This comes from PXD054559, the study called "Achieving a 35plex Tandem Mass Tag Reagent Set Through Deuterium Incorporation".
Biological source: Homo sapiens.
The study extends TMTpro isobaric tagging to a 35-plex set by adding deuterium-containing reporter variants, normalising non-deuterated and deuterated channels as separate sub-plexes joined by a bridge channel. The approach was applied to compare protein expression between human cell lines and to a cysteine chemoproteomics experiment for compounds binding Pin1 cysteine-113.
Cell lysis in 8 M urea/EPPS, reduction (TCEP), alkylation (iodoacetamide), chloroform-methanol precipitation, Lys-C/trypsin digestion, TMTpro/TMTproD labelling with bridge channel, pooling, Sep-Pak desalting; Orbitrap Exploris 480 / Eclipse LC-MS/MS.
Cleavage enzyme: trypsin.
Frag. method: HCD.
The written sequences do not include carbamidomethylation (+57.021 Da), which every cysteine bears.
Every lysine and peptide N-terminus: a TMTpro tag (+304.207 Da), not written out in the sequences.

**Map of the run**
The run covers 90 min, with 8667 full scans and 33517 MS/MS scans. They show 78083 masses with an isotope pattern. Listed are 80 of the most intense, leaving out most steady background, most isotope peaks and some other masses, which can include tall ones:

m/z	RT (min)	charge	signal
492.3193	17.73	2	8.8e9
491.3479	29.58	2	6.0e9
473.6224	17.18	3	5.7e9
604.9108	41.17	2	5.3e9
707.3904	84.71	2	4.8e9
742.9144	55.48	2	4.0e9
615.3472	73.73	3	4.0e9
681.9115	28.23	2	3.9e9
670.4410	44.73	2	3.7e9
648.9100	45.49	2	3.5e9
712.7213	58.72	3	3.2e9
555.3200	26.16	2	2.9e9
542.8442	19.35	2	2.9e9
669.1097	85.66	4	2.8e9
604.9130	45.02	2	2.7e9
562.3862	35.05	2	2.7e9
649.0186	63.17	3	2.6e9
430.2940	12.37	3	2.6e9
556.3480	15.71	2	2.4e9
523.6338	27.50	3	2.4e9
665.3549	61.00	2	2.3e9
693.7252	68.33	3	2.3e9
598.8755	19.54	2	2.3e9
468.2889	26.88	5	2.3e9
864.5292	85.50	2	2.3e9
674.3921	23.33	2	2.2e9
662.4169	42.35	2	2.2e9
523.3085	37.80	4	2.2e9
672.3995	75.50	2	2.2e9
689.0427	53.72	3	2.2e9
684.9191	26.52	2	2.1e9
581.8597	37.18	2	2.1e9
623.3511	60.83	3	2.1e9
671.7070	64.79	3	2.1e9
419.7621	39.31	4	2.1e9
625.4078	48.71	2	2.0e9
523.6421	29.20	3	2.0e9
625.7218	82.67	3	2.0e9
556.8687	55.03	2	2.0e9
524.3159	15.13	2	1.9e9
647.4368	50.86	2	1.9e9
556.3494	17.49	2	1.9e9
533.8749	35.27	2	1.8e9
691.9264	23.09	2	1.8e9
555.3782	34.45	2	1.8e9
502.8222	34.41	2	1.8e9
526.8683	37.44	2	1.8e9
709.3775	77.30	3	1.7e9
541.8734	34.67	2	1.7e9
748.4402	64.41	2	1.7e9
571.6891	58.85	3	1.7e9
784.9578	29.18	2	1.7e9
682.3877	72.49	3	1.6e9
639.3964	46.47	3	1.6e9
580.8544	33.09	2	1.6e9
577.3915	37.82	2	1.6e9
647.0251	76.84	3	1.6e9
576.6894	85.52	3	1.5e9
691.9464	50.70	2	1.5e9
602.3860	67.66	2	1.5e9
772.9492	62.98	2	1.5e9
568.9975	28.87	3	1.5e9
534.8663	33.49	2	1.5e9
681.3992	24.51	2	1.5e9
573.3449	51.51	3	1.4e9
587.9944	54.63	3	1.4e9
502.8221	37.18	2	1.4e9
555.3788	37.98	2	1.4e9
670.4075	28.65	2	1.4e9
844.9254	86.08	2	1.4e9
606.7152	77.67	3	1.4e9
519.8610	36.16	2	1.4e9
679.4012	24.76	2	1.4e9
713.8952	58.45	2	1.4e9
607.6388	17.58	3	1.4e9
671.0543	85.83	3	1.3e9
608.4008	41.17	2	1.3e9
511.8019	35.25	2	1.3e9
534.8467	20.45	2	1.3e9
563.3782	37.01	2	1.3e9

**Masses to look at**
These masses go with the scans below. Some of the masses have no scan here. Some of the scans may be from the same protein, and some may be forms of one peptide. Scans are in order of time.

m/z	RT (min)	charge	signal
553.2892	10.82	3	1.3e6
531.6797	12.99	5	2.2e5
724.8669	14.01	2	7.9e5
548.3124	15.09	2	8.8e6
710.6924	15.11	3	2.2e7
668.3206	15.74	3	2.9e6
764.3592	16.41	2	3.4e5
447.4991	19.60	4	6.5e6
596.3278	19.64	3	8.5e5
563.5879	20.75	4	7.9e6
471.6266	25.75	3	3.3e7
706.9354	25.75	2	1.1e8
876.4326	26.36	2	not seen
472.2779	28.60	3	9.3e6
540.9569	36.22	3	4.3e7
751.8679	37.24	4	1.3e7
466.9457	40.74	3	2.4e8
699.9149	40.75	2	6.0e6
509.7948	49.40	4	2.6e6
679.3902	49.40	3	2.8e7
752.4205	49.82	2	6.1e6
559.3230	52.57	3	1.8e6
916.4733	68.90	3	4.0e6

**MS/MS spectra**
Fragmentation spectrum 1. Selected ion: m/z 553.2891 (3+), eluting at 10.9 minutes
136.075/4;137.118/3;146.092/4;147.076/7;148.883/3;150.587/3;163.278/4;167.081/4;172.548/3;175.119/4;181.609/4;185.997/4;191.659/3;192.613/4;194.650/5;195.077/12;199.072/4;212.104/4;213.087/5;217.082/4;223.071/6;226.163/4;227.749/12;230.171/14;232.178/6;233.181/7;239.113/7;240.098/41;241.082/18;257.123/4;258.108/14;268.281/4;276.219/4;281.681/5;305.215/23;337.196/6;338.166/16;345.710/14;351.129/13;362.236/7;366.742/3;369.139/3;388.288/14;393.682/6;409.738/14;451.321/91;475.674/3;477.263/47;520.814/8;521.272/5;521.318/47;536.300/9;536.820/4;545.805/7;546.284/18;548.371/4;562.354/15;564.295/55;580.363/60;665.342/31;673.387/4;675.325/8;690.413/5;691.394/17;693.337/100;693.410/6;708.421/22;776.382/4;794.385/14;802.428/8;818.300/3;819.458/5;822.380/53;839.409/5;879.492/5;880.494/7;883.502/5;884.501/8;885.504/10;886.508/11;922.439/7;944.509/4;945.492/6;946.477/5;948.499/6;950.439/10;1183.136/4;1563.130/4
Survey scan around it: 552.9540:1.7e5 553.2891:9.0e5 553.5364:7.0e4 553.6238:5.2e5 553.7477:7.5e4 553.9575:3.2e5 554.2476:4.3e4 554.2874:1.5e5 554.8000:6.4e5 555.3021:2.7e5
Top candidate: GDSEEQQEK
ID confidence: 99%
Assignments: 451.321 y1 | 226.163 y1²⁺ | 580.363 y2 | 708.421 y3 | 362.236 b1 | 477.263 b2 | 564.295 b3 | 693.337 b4 | 822.380 b5 | 950.439 b6 | 562.354 y2-H2O | 281.681 y2-H2O²⁺ | 690.413 y3-H2O | 691.394 y3-NH3 | 345.710 y3-H2O²⁺ | 819.458 y4-NH3 | 409.738 y4-H2O²⁺ | 948.499 y5-NH3 | 546.284 b3-H2O | 675.325 b4-H2O | 536.300 a3 | 665.342 a4 | 794.385 a5 | 922.439 a6 | 199.072 int SE-H2O | 217.082 int SE | 240.098 int EQ-H2O | 257.123 int QQ | 258.108 int EQ | 305.215 intact tag

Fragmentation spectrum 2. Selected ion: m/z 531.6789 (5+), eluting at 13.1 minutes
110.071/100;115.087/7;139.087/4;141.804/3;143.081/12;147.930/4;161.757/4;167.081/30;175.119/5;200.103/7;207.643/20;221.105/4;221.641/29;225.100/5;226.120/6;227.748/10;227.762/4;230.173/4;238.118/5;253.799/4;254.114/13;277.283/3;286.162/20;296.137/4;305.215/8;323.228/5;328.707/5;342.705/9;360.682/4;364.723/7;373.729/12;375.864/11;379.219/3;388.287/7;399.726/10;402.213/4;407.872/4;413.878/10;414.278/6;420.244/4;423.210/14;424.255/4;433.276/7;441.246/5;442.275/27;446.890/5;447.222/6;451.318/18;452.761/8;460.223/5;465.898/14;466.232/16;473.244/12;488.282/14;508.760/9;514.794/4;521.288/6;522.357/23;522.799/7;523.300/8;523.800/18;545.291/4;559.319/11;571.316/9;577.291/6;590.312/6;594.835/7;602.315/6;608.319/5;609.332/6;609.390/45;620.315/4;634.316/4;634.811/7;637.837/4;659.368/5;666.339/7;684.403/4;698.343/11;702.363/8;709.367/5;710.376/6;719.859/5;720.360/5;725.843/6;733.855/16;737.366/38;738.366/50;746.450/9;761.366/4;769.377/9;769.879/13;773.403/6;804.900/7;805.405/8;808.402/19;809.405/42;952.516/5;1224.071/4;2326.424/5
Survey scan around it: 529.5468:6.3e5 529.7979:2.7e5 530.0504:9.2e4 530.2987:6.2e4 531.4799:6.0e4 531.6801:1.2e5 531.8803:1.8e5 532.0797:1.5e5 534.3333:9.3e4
Top candidate: HELNM[+15.9949]AHNAGAAAAAGTHSAK
ID confidence: 99%
Assignments: 451.318 y1 | 522.357 y2 | 609.390 y3 | 746.450 y4 | 373.729 y4²⁺ | 424.255 y5²⁺ | 452.761 y6²⁺ | 488.282 y7²⁺ | 523.800 y8²⁺ | 559.319 y9²⁺ | 594.835 y10²⁺ | 442.275 b1 | 221.641 b1²⁺ | 571.316 b2 | 286.162 b2²⁺ | 684.403 b3 | 342.705 b3²⁺ | 399.726 b4²⁺ | 473.244 b5²⁺ | 508.760 b6²⁺ | 577.291 b7²⁺ | 634.316 b8²⁺ | 423.210 b8³⁺ | 446.890 b9³⁺ | 698.343 b10²⁺ | 465.898 b10³⁺ | 733.855 b11²⁺ | 769.377 b12²⁺ | 804.900 b13²⁺ | 364.723 y4-H2O²⁺ | 514.794 y8-H2O²⁺ | 952.516 b6-CH4SO | 414.278 a1 | 115.087 int AA-CO | 143.081 int AA | 200.103 int AGA | 225.100 int HS | 296.137 int GTH | 110.071 H immonium | 305.215 intact tag | 447.222 b9³⁺ 13C | 466.232 b10³⁺ 13C | 769.879 b12²⁺ 13C | 805.405 b13²⁺ 13C

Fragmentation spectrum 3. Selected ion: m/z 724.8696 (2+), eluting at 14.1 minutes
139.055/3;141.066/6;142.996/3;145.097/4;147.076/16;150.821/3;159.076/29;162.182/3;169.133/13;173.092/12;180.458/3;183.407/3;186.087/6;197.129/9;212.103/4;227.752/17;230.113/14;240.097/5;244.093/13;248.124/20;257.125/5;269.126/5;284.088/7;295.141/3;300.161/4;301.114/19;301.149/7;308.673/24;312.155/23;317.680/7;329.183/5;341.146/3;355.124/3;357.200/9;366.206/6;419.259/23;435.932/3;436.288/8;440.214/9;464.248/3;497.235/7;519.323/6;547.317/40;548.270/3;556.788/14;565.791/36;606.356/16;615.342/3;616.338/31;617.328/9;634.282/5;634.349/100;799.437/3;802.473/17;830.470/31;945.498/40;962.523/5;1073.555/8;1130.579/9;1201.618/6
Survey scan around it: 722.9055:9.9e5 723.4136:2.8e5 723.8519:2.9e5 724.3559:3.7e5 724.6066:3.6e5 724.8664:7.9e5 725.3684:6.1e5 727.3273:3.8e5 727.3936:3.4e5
Top candidate: NQSPVDQGATGA
ID confidence: 99%
Assignments: 147.076 y2 | 248.124 y3 | 419.259 b1 | 547.317 b2 | 634.349 b3 | 830.470 b5 | 945.498 b6 | 1073.555 b7 | 1130.579 b8 | 1201.618 b9 | 230.113 y3-H2O | 301.149 y4-H2O | 616.338 b3-H2O | 617.328 b3-NH3 | 519.323 a2 | 606.356 a3 | 802.473 a5 | 141.066 int TG-H2O | 145.097 int AT-CO | 159.076 int TG | 169.133 int PV-CO | 173.092 int AT | 186.087 int QG | 197.129 int PV | 244.093 int DQ | 257.125 int QGA | 301.114 int DQG | 312.155 int PVD | 440.214 int PVDQ | 497.235 int PVDQG

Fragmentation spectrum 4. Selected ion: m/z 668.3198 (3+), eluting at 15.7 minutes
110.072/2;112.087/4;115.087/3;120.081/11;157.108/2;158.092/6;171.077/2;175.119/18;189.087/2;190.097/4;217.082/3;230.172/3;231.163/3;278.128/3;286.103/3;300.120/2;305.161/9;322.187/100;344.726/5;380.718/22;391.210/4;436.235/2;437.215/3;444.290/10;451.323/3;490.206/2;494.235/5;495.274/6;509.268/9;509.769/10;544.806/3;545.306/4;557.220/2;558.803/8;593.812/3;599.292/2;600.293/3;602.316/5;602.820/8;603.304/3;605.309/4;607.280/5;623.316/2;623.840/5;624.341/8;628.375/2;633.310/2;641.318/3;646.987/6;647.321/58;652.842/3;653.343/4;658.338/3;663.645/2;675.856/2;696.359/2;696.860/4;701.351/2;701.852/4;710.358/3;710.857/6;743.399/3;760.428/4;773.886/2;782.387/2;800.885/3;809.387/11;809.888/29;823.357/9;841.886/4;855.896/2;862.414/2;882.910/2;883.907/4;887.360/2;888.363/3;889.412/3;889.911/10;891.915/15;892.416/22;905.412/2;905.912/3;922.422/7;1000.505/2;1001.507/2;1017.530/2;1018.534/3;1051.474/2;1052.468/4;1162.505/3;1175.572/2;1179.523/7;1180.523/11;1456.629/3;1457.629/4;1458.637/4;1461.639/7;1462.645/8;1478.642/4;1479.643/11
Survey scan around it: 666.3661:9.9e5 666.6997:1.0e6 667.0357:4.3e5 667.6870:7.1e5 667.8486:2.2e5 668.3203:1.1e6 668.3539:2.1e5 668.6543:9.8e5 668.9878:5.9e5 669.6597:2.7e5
Top candidate: RPSDQEVSESM[+15.9949]DFR
ID confidence: 99%
Assignments: 175.119 y1 | 322.187 y2 | 437.215 y3 | 887.360 y7 | 231.163 b1²⁺ | 760.428 b4 | 380.718 b4²⁺ | 1017.530 b6 | 509.268 b6²⁺ | 558.803 b7²⁺ | 602.316 b8²⁺ | 710.358 b10²⁺ | 157.108 y1-H2O | 158.092 y1-NH3 | 305.161 y2-NH3 | 607.280 y5-CH4SO | 823.357 y7-CH4SO | 922.422 y8-CH4SO | 1051.474 y9-CH4SO | 1179.523 y10-CH4SO | 1478.642 y13-CH4SO | 628.375 b3-NH3 | 743.399 b4-NH3 | 436.235 b5-NH3²⁺ | 1000.505 b6-NH3 | 701.351 b10-H2O²⁺ | 905.912 b13-H2O²⁺ | 646.987 prec-CH4SO³⁺ | 300.120 int PSD | 557.220 int PSDQE | 112.087 R-NH3 immonium | 120.081 F immonium | 509.769 b6²⁺ 13C | 1018.534 b6 13C

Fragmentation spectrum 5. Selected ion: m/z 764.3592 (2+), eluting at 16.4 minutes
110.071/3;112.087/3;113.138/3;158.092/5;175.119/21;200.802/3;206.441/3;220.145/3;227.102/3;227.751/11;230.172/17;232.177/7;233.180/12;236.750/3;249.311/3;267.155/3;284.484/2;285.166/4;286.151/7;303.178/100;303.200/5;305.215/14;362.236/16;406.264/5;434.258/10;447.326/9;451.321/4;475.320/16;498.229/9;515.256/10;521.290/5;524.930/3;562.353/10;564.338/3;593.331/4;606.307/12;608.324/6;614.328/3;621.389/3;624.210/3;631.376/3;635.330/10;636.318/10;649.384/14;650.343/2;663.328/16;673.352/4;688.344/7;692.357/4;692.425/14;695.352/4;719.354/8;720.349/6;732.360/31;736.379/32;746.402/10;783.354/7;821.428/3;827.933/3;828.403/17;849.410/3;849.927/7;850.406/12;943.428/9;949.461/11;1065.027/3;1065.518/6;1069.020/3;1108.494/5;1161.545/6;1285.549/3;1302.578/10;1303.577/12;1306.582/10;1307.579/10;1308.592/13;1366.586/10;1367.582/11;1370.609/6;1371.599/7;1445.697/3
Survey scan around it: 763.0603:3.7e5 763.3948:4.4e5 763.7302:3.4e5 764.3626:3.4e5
Top candidate: TDDM[+15.9949]MVPDQR
ID confidence: 95%
Assignments: 175.119 y1 | 303.178 y2 | 515.256 y4 | 614.328 y5 | 406.264 b1 | 521.290 b2 | 636.318 b3 | 783.354 b4 | 158.092 y1-NH3 | 285.166 y2-H2O | 286.151 y2-NH3 | 498.229 y4-NH3 | 828.403 y7-CH4SO | 943.428 y8-CH4SO | 719.354 b4-CH4SO | 949.461 b6-CH4SO | 1161.545 b8-CH4SO | 608.324 a3 | 732.360 prec-CH4SO²⁺ | 112.087 R-NH3 immonium | 305.215 intact tag

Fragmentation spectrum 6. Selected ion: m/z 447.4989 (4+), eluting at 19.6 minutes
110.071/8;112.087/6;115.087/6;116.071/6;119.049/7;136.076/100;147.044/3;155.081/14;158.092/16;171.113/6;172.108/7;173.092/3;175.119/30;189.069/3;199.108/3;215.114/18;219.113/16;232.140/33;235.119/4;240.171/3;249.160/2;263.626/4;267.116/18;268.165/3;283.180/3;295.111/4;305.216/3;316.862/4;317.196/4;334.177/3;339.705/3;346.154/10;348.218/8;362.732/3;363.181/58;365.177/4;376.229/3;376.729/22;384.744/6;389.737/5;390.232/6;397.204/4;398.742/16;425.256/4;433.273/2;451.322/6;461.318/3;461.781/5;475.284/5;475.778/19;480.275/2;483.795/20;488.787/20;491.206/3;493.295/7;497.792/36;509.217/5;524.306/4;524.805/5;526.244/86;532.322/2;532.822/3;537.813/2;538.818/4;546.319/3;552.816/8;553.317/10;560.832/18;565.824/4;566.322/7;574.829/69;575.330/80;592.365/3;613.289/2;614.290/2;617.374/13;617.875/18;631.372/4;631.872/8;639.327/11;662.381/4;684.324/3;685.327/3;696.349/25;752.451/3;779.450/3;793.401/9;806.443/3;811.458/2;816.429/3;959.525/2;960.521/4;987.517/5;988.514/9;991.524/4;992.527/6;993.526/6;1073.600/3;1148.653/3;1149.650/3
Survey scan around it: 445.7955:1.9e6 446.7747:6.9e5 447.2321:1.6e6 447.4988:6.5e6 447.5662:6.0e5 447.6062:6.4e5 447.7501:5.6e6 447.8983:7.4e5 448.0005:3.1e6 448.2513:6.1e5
Top candidate: RPHTPTPGIYMGR
ID confidence: 99%
Assignments: 175.119 y1 | 232.140 y2 | 363.181 y3 | 526.244 y4 | 263.626 y4²⁺ | 639.327 y5 | 696.349 y6 | 793.401 y7 | 397.204 y7²⁺ | 461.318 b1 | 348.218 b3²⁺ | 398.742 b4²⁺ | 497.792 b6²⁺ | 546.319 b7²⁺ | 1148.653 b8 | 574.829 b8²⁺ | 631.372 b9²⁺ | 158.092 y1-NH3 | 215.114 y2-NH3 | 346.154 y3-NH3 | 509.217 y4-NH3 | 339.705 b3-NH3²⁺ | 779.450 b4-NH3 | 389.737 b4-H2O²⁺ | 390.232 b4-NH3²⁺ | 488.787 b6-H2O²⁺ | 565.824 b8-H2O²⁺ | 566.322 b8-NH3²⁺ | 155.081 int PG | 171.113 int GI | 189.069 int MG | 199.108 int TP | 235.119 int PH | 267.116 int YM-CO | 268.165 int PGI | 295.111 int YM | 334.177 int GIY | 110.071 H immonium | 112.087 R-NH3 immonium | 136.076 Y immonium | 305.216 intact tag | 575.330 b8²⁺ 13C | 1149.650 b8 13C

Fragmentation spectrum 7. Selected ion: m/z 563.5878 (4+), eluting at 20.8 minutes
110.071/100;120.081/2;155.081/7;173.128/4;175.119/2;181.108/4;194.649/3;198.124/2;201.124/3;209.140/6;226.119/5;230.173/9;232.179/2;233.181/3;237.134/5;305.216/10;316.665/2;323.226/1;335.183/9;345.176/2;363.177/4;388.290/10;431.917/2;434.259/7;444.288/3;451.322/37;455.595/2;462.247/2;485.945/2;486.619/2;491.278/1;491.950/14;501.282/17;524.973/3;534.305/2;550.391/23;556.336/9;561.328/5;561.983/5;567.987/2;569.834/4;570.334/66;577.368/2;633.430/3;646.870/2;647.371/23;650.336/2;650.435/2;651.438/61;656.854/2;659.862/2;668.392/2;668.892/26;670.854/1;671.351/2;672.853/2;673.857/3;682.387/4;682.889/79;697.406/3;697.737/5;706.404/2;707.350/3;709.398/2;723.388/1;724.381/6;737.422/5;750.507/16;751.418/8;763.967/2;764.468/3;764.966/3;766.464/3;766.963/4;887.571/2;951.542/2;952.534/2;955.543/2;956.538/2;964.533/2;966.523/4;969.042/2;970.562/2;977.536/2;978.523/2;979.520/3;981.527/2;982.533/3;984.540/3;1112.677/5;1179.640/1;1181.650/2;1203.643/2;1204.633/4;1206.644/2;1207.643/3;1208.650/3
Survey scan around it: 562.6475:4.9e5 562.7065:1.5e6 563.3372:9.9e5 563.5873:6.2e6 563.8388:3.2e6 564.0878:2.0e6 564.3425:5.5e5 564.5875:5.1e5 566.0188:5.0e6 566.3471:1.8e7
Top candidate: EESGKPGAHVTVK
ID confidence: 99%
Assignments: 451.322 y1 | 550.391 y2 | 651.438 y3 | 750.507 y4 | 887.571 y5 | 444.288 y5²⁺ | 1112.677 y8 | 434.259 b1 | 650.336 b3 | 707.350 b4 | 570.334 b5²⁺ | 647.371 b7²⁺ | 682.889 b8²⁺ | 751.418 b9²⁺ | 501.282 b9³⁺ | 534.305 b10³⁺ | 567.987 b11³⁺ | 633.430 y3-H2O | 561.328 b5-H2O²⁺ | 155.081 int PG | 173.128 int VT-CO | 201.124 int VT | 209.140 int HV-CO | 226.119 int PGA | 237.134 int HV | 363.177 int PGAH | 462.247 int PGAHV | 577.368 int SGK | 706.404 int ESGK | 110.071 H immonium | 305.216 intact tag

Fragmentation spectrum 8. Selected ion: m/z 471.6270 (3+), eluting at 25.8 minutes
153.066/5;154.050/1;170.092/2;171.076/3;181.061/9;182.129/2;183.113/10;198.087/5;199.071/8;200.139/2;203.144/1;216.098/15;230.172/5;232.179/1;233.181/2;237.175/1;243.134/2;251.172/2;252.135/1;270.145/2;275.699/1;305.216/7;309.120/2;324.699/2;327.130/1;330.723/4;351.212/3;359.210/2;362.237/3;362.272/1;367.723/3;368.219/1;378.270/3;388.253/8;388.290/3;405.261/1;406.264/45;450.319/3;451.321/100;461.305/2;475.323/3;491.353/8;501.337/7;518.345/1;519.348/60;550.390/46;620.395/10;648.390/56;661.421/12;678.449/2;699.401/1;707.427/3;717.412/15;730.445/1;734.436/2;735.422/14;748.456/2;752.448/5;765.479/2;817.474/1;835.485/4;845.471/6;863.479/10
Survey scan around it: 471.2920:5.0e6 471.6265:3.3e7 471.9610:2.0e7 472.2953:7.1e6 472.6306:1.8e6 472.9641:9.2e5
Top candidate: TLESQVK
ID confidence: 99%
Assignments: 451.321 y1 | 550.390 y2 | 275.699 y2²⁺ | 678.449 y3 | 765.479 y4 | 406.264 b1 | 519.348 b2 | 648.390 b3 | 735.422 b4 | 863.479 b5 | 661.421 y3-NH3 | 748.456 y4-NH3 | 501.337 b2-H2O | 717.412 b4-H2O | 845.471 b5-H2O | 378.270 a1 | 491.353 a2 | 620.395 a3 | 707.427 a4 | 835.485 a5 | 198.087 int SQ-H2O | 216.098 int SQ | 243.134 int LE | 305.216 intact tag

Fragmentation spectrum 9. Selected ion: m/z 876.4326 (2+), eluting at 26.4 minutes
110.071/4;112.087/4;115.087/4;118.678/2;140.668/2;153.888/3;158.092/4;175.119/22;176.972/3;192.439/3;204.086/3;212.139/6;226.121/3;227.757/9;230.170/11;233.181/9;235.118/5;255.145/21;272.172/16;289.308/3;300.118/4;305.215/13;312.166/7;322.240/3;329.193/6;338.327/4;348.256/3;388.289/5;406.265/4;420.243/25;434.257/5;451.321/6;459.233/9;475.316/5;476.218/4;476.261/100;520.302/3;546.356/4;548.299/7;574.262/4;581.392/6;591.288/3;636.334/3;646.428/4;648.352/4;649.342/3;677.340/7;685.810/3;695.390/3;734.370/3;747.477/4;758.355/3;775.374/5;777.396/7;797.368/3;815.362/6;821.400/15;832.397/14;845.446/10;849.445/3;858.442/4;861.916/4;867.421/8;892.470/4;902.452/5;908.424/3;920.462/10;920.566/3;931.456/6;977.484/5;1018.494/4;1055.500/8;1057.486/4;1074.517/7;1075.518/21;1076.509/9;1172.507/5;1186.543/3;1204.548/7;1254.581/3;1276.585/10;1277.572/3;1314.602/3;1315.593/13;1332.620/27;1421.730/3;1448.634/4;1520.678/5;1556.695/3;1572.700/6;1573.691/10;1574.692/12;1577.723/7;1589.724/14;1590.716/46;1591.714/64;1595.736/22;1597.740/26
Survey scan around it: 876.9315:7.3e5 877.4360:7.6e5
Top candidate: DQEGSVGPSDFGPR
ID confidence: 99%
Assignments: 175.119 y1 | 272.172 y2 | 329.193 y3 | 476.261 y4 | 591.288 y5 | 775.374 y7 | 832.397 y8 | 931.456 y9 | 1018.494 y10 | 1075.518 y11 | 1204.548 y12 | 1332.620 y13 | 420.243 b1 | 548.299 b2 | 677.340 b3 | 734.370 b4 | 821.400 b5 | 920.462 b6 | 977.484 b7 | 1276.585 b10 | 1577.723 b13 | 158.092 y1-NH3 | 255.145 y2-NH3 | 312.166 y3-NH3 | 459.233 y4-NH3 | 574.262 y5-NH3 | 758.355 y7-NH3 | 815.362 y8-NH3 | 1186.543 y12-H2O | 1314.602 y13-H2O | 1315.593 y13-NH3 | 902.452 b6-H2O | 520.302 a2 | 649.342 a3 | 892.470 a6 | 867.421 prec-H2O²⁺ | 300.118 int PSD | 112.087 R-NH3 immonium | 305.215 intact tag

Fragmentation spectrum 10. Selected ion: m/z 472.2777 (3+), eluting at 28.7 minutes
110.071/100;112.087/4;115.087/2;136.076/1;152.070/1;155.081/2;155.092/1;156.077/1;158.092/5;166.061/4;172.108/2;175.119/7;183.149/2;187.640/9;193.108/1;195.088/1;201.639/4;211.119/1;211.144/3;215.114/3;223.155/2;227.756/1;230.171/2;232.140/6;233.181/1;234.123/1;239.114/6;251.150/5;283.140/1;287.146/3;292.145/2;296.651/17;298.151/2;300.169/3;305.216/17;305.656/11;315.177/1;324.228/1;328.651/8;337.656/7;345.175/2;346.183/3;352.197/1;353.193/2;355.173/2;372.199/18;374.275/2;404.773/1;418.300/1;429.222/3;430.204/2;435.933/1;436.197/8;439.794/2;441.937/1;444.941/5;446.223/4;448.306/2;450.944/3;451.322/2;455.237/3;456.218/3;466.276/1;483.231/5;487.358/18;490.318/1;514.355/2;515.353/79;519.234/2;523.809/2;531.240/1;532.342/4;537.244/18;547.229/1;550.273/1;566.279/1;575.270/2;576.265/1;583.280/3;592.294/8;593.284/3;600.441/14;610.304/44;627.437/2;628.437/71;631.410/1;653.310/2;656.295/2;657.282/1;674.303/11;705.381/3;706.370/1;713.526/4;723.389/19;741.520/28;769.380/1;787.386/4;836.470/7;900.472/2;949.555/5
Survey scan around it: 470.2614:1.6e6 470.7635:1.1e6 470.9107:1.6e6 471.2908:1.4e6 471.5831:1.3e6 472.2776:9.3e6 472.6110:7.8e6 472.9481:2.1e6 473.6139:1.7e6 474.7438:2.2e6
Top candidate: PLLLHTGM[+15.9949]GR
ID confidence: 99%
Assignments: 175.119 y1 | 232.140 y2 | 436.197 y4 | 537.244 y5 | 674.303 y6 | 337.656 y6²⁺ | 787.386 y7 | 900.472 y8 | 515.353 b2 | 628.437 b3 | 741.520 b4 | 439.794 b5²⁺ | 490.318 b6²⁺ | 158.092 y1-NH3 | 215.114 y2-NH3 | 315.177 y3-CH4SO | 372.199 y4-CH4SO | 519.234 y5-H2O | 610.304 y6-CH4SO | 656.295 y6-H2O | 657.282 y6-NH3 | 305.656 y6-CH4SO²⁺ | 328.651 y6-H2O²⁺ | 723.389 y7-CH4SO | 769.380 y7-H2O | 836.470 y8-CH4SO | 949.555 y9-CH4SO | 374.275 a1 | 487.358 a2 | 600.441 a3 | 713.526 a4 | 450.944 prec-CH4SO³⁺ | 466.276 prec-H2O³⁺ | 211.119 int HT-CO | 223.155 int LH-CO | 239.114 int HT | 251.150 int LH | 352.197 int LHT | 110.071 H immonium | 112.087 R-NH3 immonium | 305.216 intact tag

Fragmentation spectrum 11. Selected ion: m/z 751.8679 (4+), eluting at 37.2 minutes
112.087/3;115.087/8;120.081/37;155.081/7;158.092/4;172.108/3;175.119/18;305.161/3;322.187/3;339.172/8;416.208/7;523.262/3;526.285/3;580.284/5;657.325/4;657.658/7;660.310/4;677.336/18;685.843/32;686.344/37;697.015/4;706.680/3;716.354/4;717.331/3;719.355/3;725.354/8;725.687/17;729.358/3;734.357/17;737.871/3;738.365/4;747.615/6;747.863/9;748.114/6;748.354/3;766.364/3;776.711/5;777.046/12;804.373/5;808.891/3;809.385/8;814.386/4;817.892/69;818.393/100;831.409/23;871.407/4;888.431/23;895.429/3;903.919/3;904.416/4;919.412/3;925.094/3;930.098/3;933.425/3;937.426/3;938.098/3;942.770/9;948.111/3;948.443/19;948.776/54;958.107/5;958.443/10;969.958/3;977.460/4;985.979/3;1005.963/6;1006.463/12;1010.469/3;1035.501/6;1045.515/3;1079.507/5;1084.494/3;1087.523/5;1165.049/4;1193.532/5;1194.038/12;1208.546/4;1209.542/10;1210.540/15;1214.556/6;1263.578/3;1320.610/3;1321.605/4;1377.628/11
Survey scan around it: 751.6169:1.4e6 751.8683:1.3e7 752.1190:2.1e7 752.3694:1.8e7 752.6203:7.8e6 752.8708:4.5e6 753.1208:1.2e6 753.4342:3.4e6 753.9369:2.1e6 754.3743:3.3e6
Top candidate: SGR[+28.0313]GGNFGFGDSRGGGGNFGPGPGSNFR
ID confidence: 20%
Also possible: SGRGGNFGFGDSR[+28.0313]GGGGNFGPGPGSNFR 15%; something else 65%
Localization is not certain.
Assignments, taking the likeliest candidate: 175.119 y1 | 322.187 y2 | 523.262 y4 | 580.284 y5 | 677.336 y6 | 339.172 y6²⁺ | 734.357 y7 | 831.409 y8 | 416.208 y8²⁺ | 888.431 y9 | 1035.501 y10 | 1263.578 y13 | 1320.610 y14 | 1377.628 y15 | 657.325 b18³⁺ | 1087.523 b20²⁺ | 725.354 b20³⁺ | 776.711 b22³⁺ | 158.092 y1-NH3 | 305.161 y2-NH3 | 660.310 y6-NH3 | 716.354 y7-H2O | 717.331 y7-NH3 | 814.386 y8-NH3 | 871.407 y9-NH3 | 747.615 prec-NH3⁴⁺ | 112.087 R-NH3 immonium | 120.081 F immonium | 657.658 b18³⁺ 13C | 725.687 b20³⁺ 13C | 747.863 prec-NH3⁴⁺ 13C | 748.114 prec-NH3⁴⁺ 13C2 | 777.046 b22³⁺ 13C | 1321.605 y14 13C

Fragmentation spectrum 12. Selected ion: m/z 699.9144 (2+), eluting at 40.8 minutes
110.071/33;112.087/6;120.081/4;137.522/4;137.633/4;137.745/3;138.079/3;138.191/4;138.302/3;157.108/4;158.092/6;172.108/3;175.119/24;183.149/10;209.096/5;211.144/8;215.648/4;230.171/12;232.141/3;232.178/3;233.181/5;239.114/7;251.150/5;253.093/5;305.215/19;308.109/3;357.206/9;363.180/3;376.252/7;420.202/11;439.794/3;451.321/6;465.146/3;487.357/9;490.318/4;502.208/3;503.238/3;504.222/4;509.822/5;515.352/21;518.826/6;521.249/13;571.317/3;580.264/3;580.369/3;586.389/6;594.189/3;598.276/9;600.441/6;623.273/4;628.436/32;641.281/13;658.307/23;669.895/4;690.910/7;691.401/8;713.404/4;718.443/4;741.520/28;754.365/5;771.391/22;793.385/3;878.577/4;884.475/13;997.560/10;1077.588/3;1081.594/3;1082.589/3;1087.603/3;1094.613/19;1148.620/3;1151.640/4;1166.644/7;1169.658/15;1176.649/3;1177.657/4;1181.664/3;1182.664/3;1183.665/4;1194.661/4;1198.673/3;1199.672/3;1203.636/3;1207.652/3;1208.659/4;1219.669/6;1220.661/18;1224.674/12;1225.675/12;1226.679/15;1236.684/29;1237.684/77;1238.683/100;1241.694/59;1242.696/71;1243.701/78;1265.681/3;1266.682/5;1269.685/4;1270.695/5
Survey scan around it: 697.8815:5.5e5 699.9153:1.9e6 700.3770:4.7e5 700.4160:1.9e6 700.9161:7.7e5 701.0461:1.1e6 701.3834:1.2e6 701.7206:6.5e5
Against scan 10, the neutral mass is about 16.00 Da lighter. Recurring here: scan 10's b2, b3, b4, b5²⁺, b6²⁺, y1 and y2. Moved by the same mass: that scan's y4 to 420.202, y5 to 521.249, y6 to 658.307, y7 to 771.391, y8 to 884.475.
Top candidate: PLLLHTGMGR
ID confidence: 99%
Assignments: 175.119 y1 | 232.141 y2 | 363.180 y3 | 420.202 y4 | 521.249 y5 | 658.307 y6 | 771.391 y7 | 884.475 y8 | 997.560 y9 | 515.352 b2 | 628.436 b3 | 741.520 b4 | 878.577 b5 | 439.794 b5²⁺ | 490.318 b6²⁺ | 518.826 b7²⁺ | 157.108 y1-H2O | 158.092 y1-NH3 | 503.238 y5-H2O | 504.222 y5-NH3 | 641.281 y6-NH3 | 754.365 y7-NH3 | 509.822 b7-H2O²⁺ | 487.357 a2 | 600.441 a3 | 690.910 prec-H2O²⁺ | 691.401 prec-NH3²⁺ | 110.071 H immonium | 112.087 R-NH3 immonium | 305.215 intact tag

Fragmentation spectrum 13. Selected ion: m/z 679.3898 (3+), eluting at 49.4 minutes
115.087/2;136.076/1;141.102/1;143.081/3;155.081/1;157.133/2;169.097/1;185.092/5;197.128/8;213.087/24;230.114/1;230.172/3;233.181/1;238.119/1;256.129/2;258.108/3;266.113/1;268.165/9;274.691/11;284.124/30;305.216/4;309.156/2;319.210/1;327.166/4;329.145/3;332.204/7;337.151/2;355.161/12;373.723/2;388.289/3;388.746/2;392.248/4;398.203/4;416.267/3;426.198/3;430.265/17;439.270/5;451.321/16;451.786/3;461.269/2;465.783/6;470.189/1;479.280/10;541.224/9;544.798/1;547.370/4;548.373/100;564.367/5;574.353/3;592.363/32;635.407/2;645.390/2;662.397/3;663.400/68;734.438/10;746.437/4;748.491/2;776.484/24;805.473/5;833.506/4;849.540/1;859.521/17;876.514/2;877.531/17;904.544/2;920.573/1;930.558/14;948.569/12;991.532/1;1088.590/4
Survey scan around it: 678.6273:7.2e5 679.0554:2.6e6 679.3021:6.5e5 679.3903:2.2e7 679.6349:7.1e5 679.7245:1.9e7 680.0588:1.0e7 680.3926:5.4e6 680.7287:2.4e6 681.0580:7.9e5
Top candidate: SSIALTAPDAAADPK
ID confidence: 99%
Assignments: 451.321 y1 | 548.373 y2 | 274.691 y2²⁺ | 332.204 y3²⁺ | 734.438 y4 | 805.473 y5 | 876.514 y6 | 991.532 y7 | 1088.590 y8 | 544.798 y8²⁺ | 392.248 b1 | 479.280 b2 | 592.363 b3 | 663.400 b4 | 776.484 b5 | 877.531 b6 | 948.569 b7 | 461.269 b2-H2O | 574.353 b3-H2O | 645.390 b4-H2O | 859.521 b6-H2O | 930.558 b7-H2O | 564.367 a3 | 635.407 a4 | 748.491 a5 | 849.540 a6 | 920.573 a7 | 115.087 int AA-CO | 141.102 int AP-CO | 143.081 int AA | 169.097 int AP | 185.092 int PD-CO | 213.087 int PD | 258.108 int DAA | 284.124 int APD | 329.145 int DAAA | 355.161 int APDA | 426.198 int PDAAA | 541.224 int PDAAAD | 305.216 intact tag

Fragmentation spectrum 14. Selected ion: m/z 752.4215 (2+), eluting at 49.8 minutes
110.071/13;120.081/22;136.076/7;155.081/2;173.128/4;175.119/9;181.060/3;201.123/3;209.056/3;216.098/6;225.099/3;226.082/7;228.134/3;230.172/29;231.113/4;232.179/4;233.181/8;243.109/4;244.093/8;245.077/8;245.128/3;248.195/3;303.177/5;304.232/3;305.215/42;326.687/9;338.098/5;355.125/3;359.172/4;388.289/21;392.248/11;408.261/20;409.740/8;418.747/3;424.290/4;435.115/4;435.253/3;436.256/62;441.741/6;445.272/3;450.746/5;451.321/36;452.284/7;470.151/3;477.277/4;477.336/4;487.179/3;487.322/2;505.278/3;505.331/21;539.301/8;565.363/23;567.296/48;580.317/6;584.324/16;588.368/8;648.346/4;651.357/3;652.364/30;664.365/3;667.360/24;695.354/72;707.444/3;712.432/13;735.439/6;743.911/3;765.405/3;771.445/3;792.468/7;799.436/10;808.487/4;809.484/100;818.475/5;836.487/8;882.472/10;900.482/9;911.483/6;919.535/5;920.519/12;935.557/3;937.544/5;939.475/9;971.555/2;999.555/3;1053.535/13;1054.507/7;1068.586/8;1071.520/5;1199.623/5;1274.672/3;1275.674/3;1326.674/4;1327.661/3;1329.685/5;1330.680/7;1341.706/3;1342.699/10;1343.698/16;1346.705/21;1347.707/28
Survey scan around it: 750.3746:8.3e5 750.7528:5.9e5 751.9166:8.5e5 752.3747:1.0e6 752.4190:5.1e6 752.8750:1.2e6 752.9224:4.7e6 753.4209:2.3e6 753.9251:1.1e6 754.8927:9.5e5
Top candidate: MMQPFNK
ID confidence: 90%
Assignments: 451.321 y1 | 565.363 y2 | 712.432 y3 | 809.484 y4 | 937.544 y5 | 1068.586 y6 | 436.256 b1 | 567.296 b2 | 695.354 b3 | 939.475 b5 | 920.519 y5-NH3 | 408.261 a1 | 539.301 a2 | 667.360 a3 | 911.483 a5 | 743.911 prec-NH3²⁺ | 245.128 int PF | 359.172 int PFN | 120.081 F immonium | 305.215 intact tag

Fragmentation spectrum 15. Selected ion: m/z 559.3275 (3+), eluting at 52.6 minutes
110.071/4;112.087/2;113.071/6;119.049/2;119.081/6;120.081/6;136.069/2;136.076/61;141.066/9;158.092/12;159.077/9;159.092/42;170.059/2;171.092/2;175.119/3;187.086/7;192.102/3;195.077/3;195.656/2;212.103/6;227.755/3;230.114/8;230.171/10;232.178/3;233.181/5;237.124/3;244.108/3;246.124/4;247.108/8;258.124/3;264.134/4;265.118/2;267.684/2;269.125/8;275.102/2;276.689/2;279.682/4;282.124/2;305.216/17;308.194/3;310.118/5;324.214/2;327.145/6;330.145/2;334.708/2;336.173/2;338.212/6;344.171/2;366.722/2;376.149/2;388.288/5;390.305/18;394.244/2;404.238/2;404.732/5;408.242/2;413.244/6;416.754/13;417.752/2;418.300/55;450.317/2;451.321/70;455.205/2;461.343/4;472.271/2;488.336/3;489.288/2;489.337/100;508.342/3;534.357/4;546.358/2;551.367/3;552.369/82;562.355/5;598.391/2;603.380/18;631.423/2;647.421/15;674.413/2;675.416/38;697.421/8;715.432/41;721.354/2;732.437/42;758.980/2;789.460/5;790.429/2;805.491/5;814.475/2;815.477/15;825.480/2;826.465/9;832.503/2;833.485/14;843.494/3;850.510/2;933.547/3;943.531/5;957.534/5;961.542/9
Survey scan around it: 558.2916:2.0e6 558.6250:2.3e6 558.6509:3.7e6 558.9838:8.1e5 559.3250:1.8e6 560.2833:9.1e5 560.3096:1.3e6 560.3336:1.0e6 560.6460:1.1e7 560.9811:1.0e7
Top candidate: IAWGTQYTK
ID confidence: 99%
Assignments: 451.321 y1 | 552.369 y2 | 276.689 y2²⁺ | 715.432 y3 | 843.494 y4 | 418.300 b1 | 489.337 b2 | 675.416 b3 | 732.437 b4 | 833.485 b5 | 961.542 b6 | 534.357 y2-H2O | 267.684 y2-H2O²⁺ | 697.421 y3-H2O | 825.480 y4-H2O | 826.465 y4-NH3 | 413.244 y4-H2O²⁺ | 815.477 b5-H2O | 943.531 b6-H2O | 390.305 a1 | 461.343 a2 | 647.421 a3 | 805.491 a5 | 933.547 a6 | 141.066 int GT-H2O | 159.077 int GT | 212.103 int TQ-H2O | 230.114 int TQ | 237.124 int YT-CO | 244.108 int WG | 247.108 int YT-H2O | 258.124 int AW | 265.118 int YT | 136.076 Y immonium | 159.092 W immonium | 305.216 intact tag

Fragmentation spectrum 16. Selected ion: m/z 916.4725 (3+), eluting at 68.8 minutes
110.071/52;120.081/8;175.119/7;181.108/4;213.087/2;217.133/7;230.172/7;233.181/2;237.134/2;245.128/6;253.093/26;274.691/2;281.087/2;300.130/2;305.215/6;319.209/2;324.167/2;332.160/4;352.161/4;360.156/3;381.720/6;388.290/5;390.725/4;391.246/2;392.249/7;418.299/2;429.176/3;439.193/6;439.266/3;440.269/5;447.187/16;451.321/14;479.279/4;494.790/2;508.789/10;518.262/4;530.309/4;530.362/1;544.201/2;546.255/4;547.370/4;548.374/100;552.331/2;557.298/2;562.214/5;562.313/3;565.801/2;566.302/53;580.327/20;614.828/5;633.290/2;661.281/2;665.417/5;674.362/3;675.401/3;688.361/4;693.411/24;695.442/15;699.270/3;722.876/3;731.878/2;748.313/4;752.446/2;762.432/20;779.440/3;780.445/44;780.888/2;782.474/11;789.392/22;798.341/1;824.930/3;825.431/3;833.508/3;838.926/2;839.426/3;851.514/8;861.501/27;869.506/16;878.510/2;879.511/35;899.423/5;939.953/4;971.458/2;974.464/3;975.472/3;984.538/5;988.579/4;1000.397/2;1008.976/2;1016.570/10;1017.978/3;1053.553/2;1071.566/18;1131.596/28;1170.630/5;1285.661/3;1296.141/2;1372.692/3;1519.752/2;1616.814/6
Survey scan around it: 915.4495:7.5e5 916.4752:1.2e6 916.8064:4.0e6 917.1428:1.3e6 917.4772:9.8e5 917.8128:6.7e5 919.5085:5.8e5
Top candidate: SSTISVHDPFSDVSDSSFPK
ID confidence: 99%
Assignments: 451.321 y1 | 548.374 y2 | 274.691 y2²⁺ | 695.442 y3 | 782.474 y4 | 869.506 y5 | 984.538 y6 | 1071.566 y7 | 1170.630 y8 | 1285.661 y9 | 1372.692 y10 | 1519.752 y11 | 1616.814 y12 | 392.249 b1 | 479.279 b2 | 580.327 b3 | 693.411 b4 | 780.445 b5 | 879.511 b6 | 1016.570 b7 | 508.789 b7²⁺ | 1131.596 b8 | 566.302 b8²⁺ | 614.828 b9²⁺ | 688.361 b10²⁺ | 731.878 b11²⁺ | 789.392 b12²⁺ | 838.926 b13²⁺ | 939.953 b15²⁺ | 530.362 y2-H2O | 1053.553 y7-H2O | 562.313 b3-H2O | 675.401 b4-H2O | 762.432 b5-H2O | 861.501 b6-H2O | 557.298 b8-H2O²⁺ | 722.876 b11-H2O²⁺ | 974.464 b16-H2O²⁺ | 1017.978 b17-H2O²⁺ | 552.331 a3 | 665.417 a4 | 752.446 a5 | 851.514 a6 | 988.579 a7 | 213.087 int DP | 217.133 int PF-CO | 237.134 int VH | 245.128 int PF | 253.093 int HD | 324.167 int SVH | 332.160 int PFS | 352.161 int VHD | 360.156 int DPF | 439.193 int SVHD | 447.187 int DPFS | 546.255 int PFSDV | 633.290 int PFSDVS | 110.071 H immonium | 120.081 F immonium | 305.215 intact tag | 839.426 b13²⁺ 13C

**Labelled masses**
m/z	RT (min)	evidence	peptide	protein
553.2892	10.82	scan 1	GDSEEQQEK	ARID1B
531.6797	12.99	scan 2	HELNM[+15.9949]AHNAGAAAAAGTHSAK	ARID1B
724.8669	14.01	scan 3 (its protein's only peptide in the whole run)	NQSPVDQGATGA	SDC1 (rests on one peptide)
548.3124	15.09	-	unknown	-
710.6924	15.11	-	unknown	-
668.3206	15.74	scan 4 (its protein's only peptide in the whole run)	RPSDQEVSESM[+15.9949]DFR	REL (rests on one peptide)
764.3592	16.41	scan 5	TDDM[+15.9949]MVPDQR	ARID1B
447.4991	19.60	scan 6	RPHTPTPGIYMGR	TRA2B
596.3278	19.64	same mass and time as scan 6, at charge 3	RPHTPTPGIYMGR	TRA2B
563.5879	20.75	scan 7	EESGKPGAHVTVK	HNRNPA2B1
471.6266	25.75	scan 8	TLESQVK	NIF3L1 (or a close relative)
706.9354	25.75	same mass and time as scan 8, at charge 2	TLESQVK	NIF3L1 (or a close relative)
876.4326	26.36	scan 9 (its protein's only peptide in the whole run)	DQEGSVGPSDFGPR	MLXIPL (rests on one peptide)
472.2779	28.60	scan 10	PLLLHTGM[+15.9949]GR	NIF3L1
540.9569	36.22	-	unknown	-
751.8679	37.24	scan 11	SGR[+28.0313]GGNFGFGDSRGGGGNFGPGPGSNFR (only a guess)	HNRNPA2B1, if the peptide is right
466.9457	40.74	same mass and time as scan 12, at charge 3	PLLLHTGMGR	NIF3L1
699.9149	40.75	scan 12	PLLLHTGMGR	NIF3L1
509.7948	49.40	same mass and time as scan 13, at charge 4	SSIALTAPDAAADPK	ARID1B
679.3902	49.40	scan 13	SSIALTAPDAAADPK	ARID1B
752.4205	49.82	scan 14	MMQPFNK	-
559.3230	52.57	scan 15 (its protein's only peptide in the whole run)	IAWGTQYTK	CENPN (rests on one peptide)
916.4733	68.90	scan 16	SSTISVHDPFSDVSDSSFPK	ARID1B

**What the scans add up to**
- Scans 1, 2, 5, 13 and 16: 5 peptides of AT-rich interactive domain-containing protein 1B (ARID1B, Q8NFD5). These scans cover residues 80-100, 1301-1320, 1566-1575, 1831-1845 and 1933-1941 of its 2319 residues.
- Scans 8, 10 and 12: 2 peptides of NIF3-like protein 1 (NIF3L1, Q9GZT8). These scans cover residues 243-252 and 287-293 of its 377 residues. 1 of the peptides could also come from a close relative.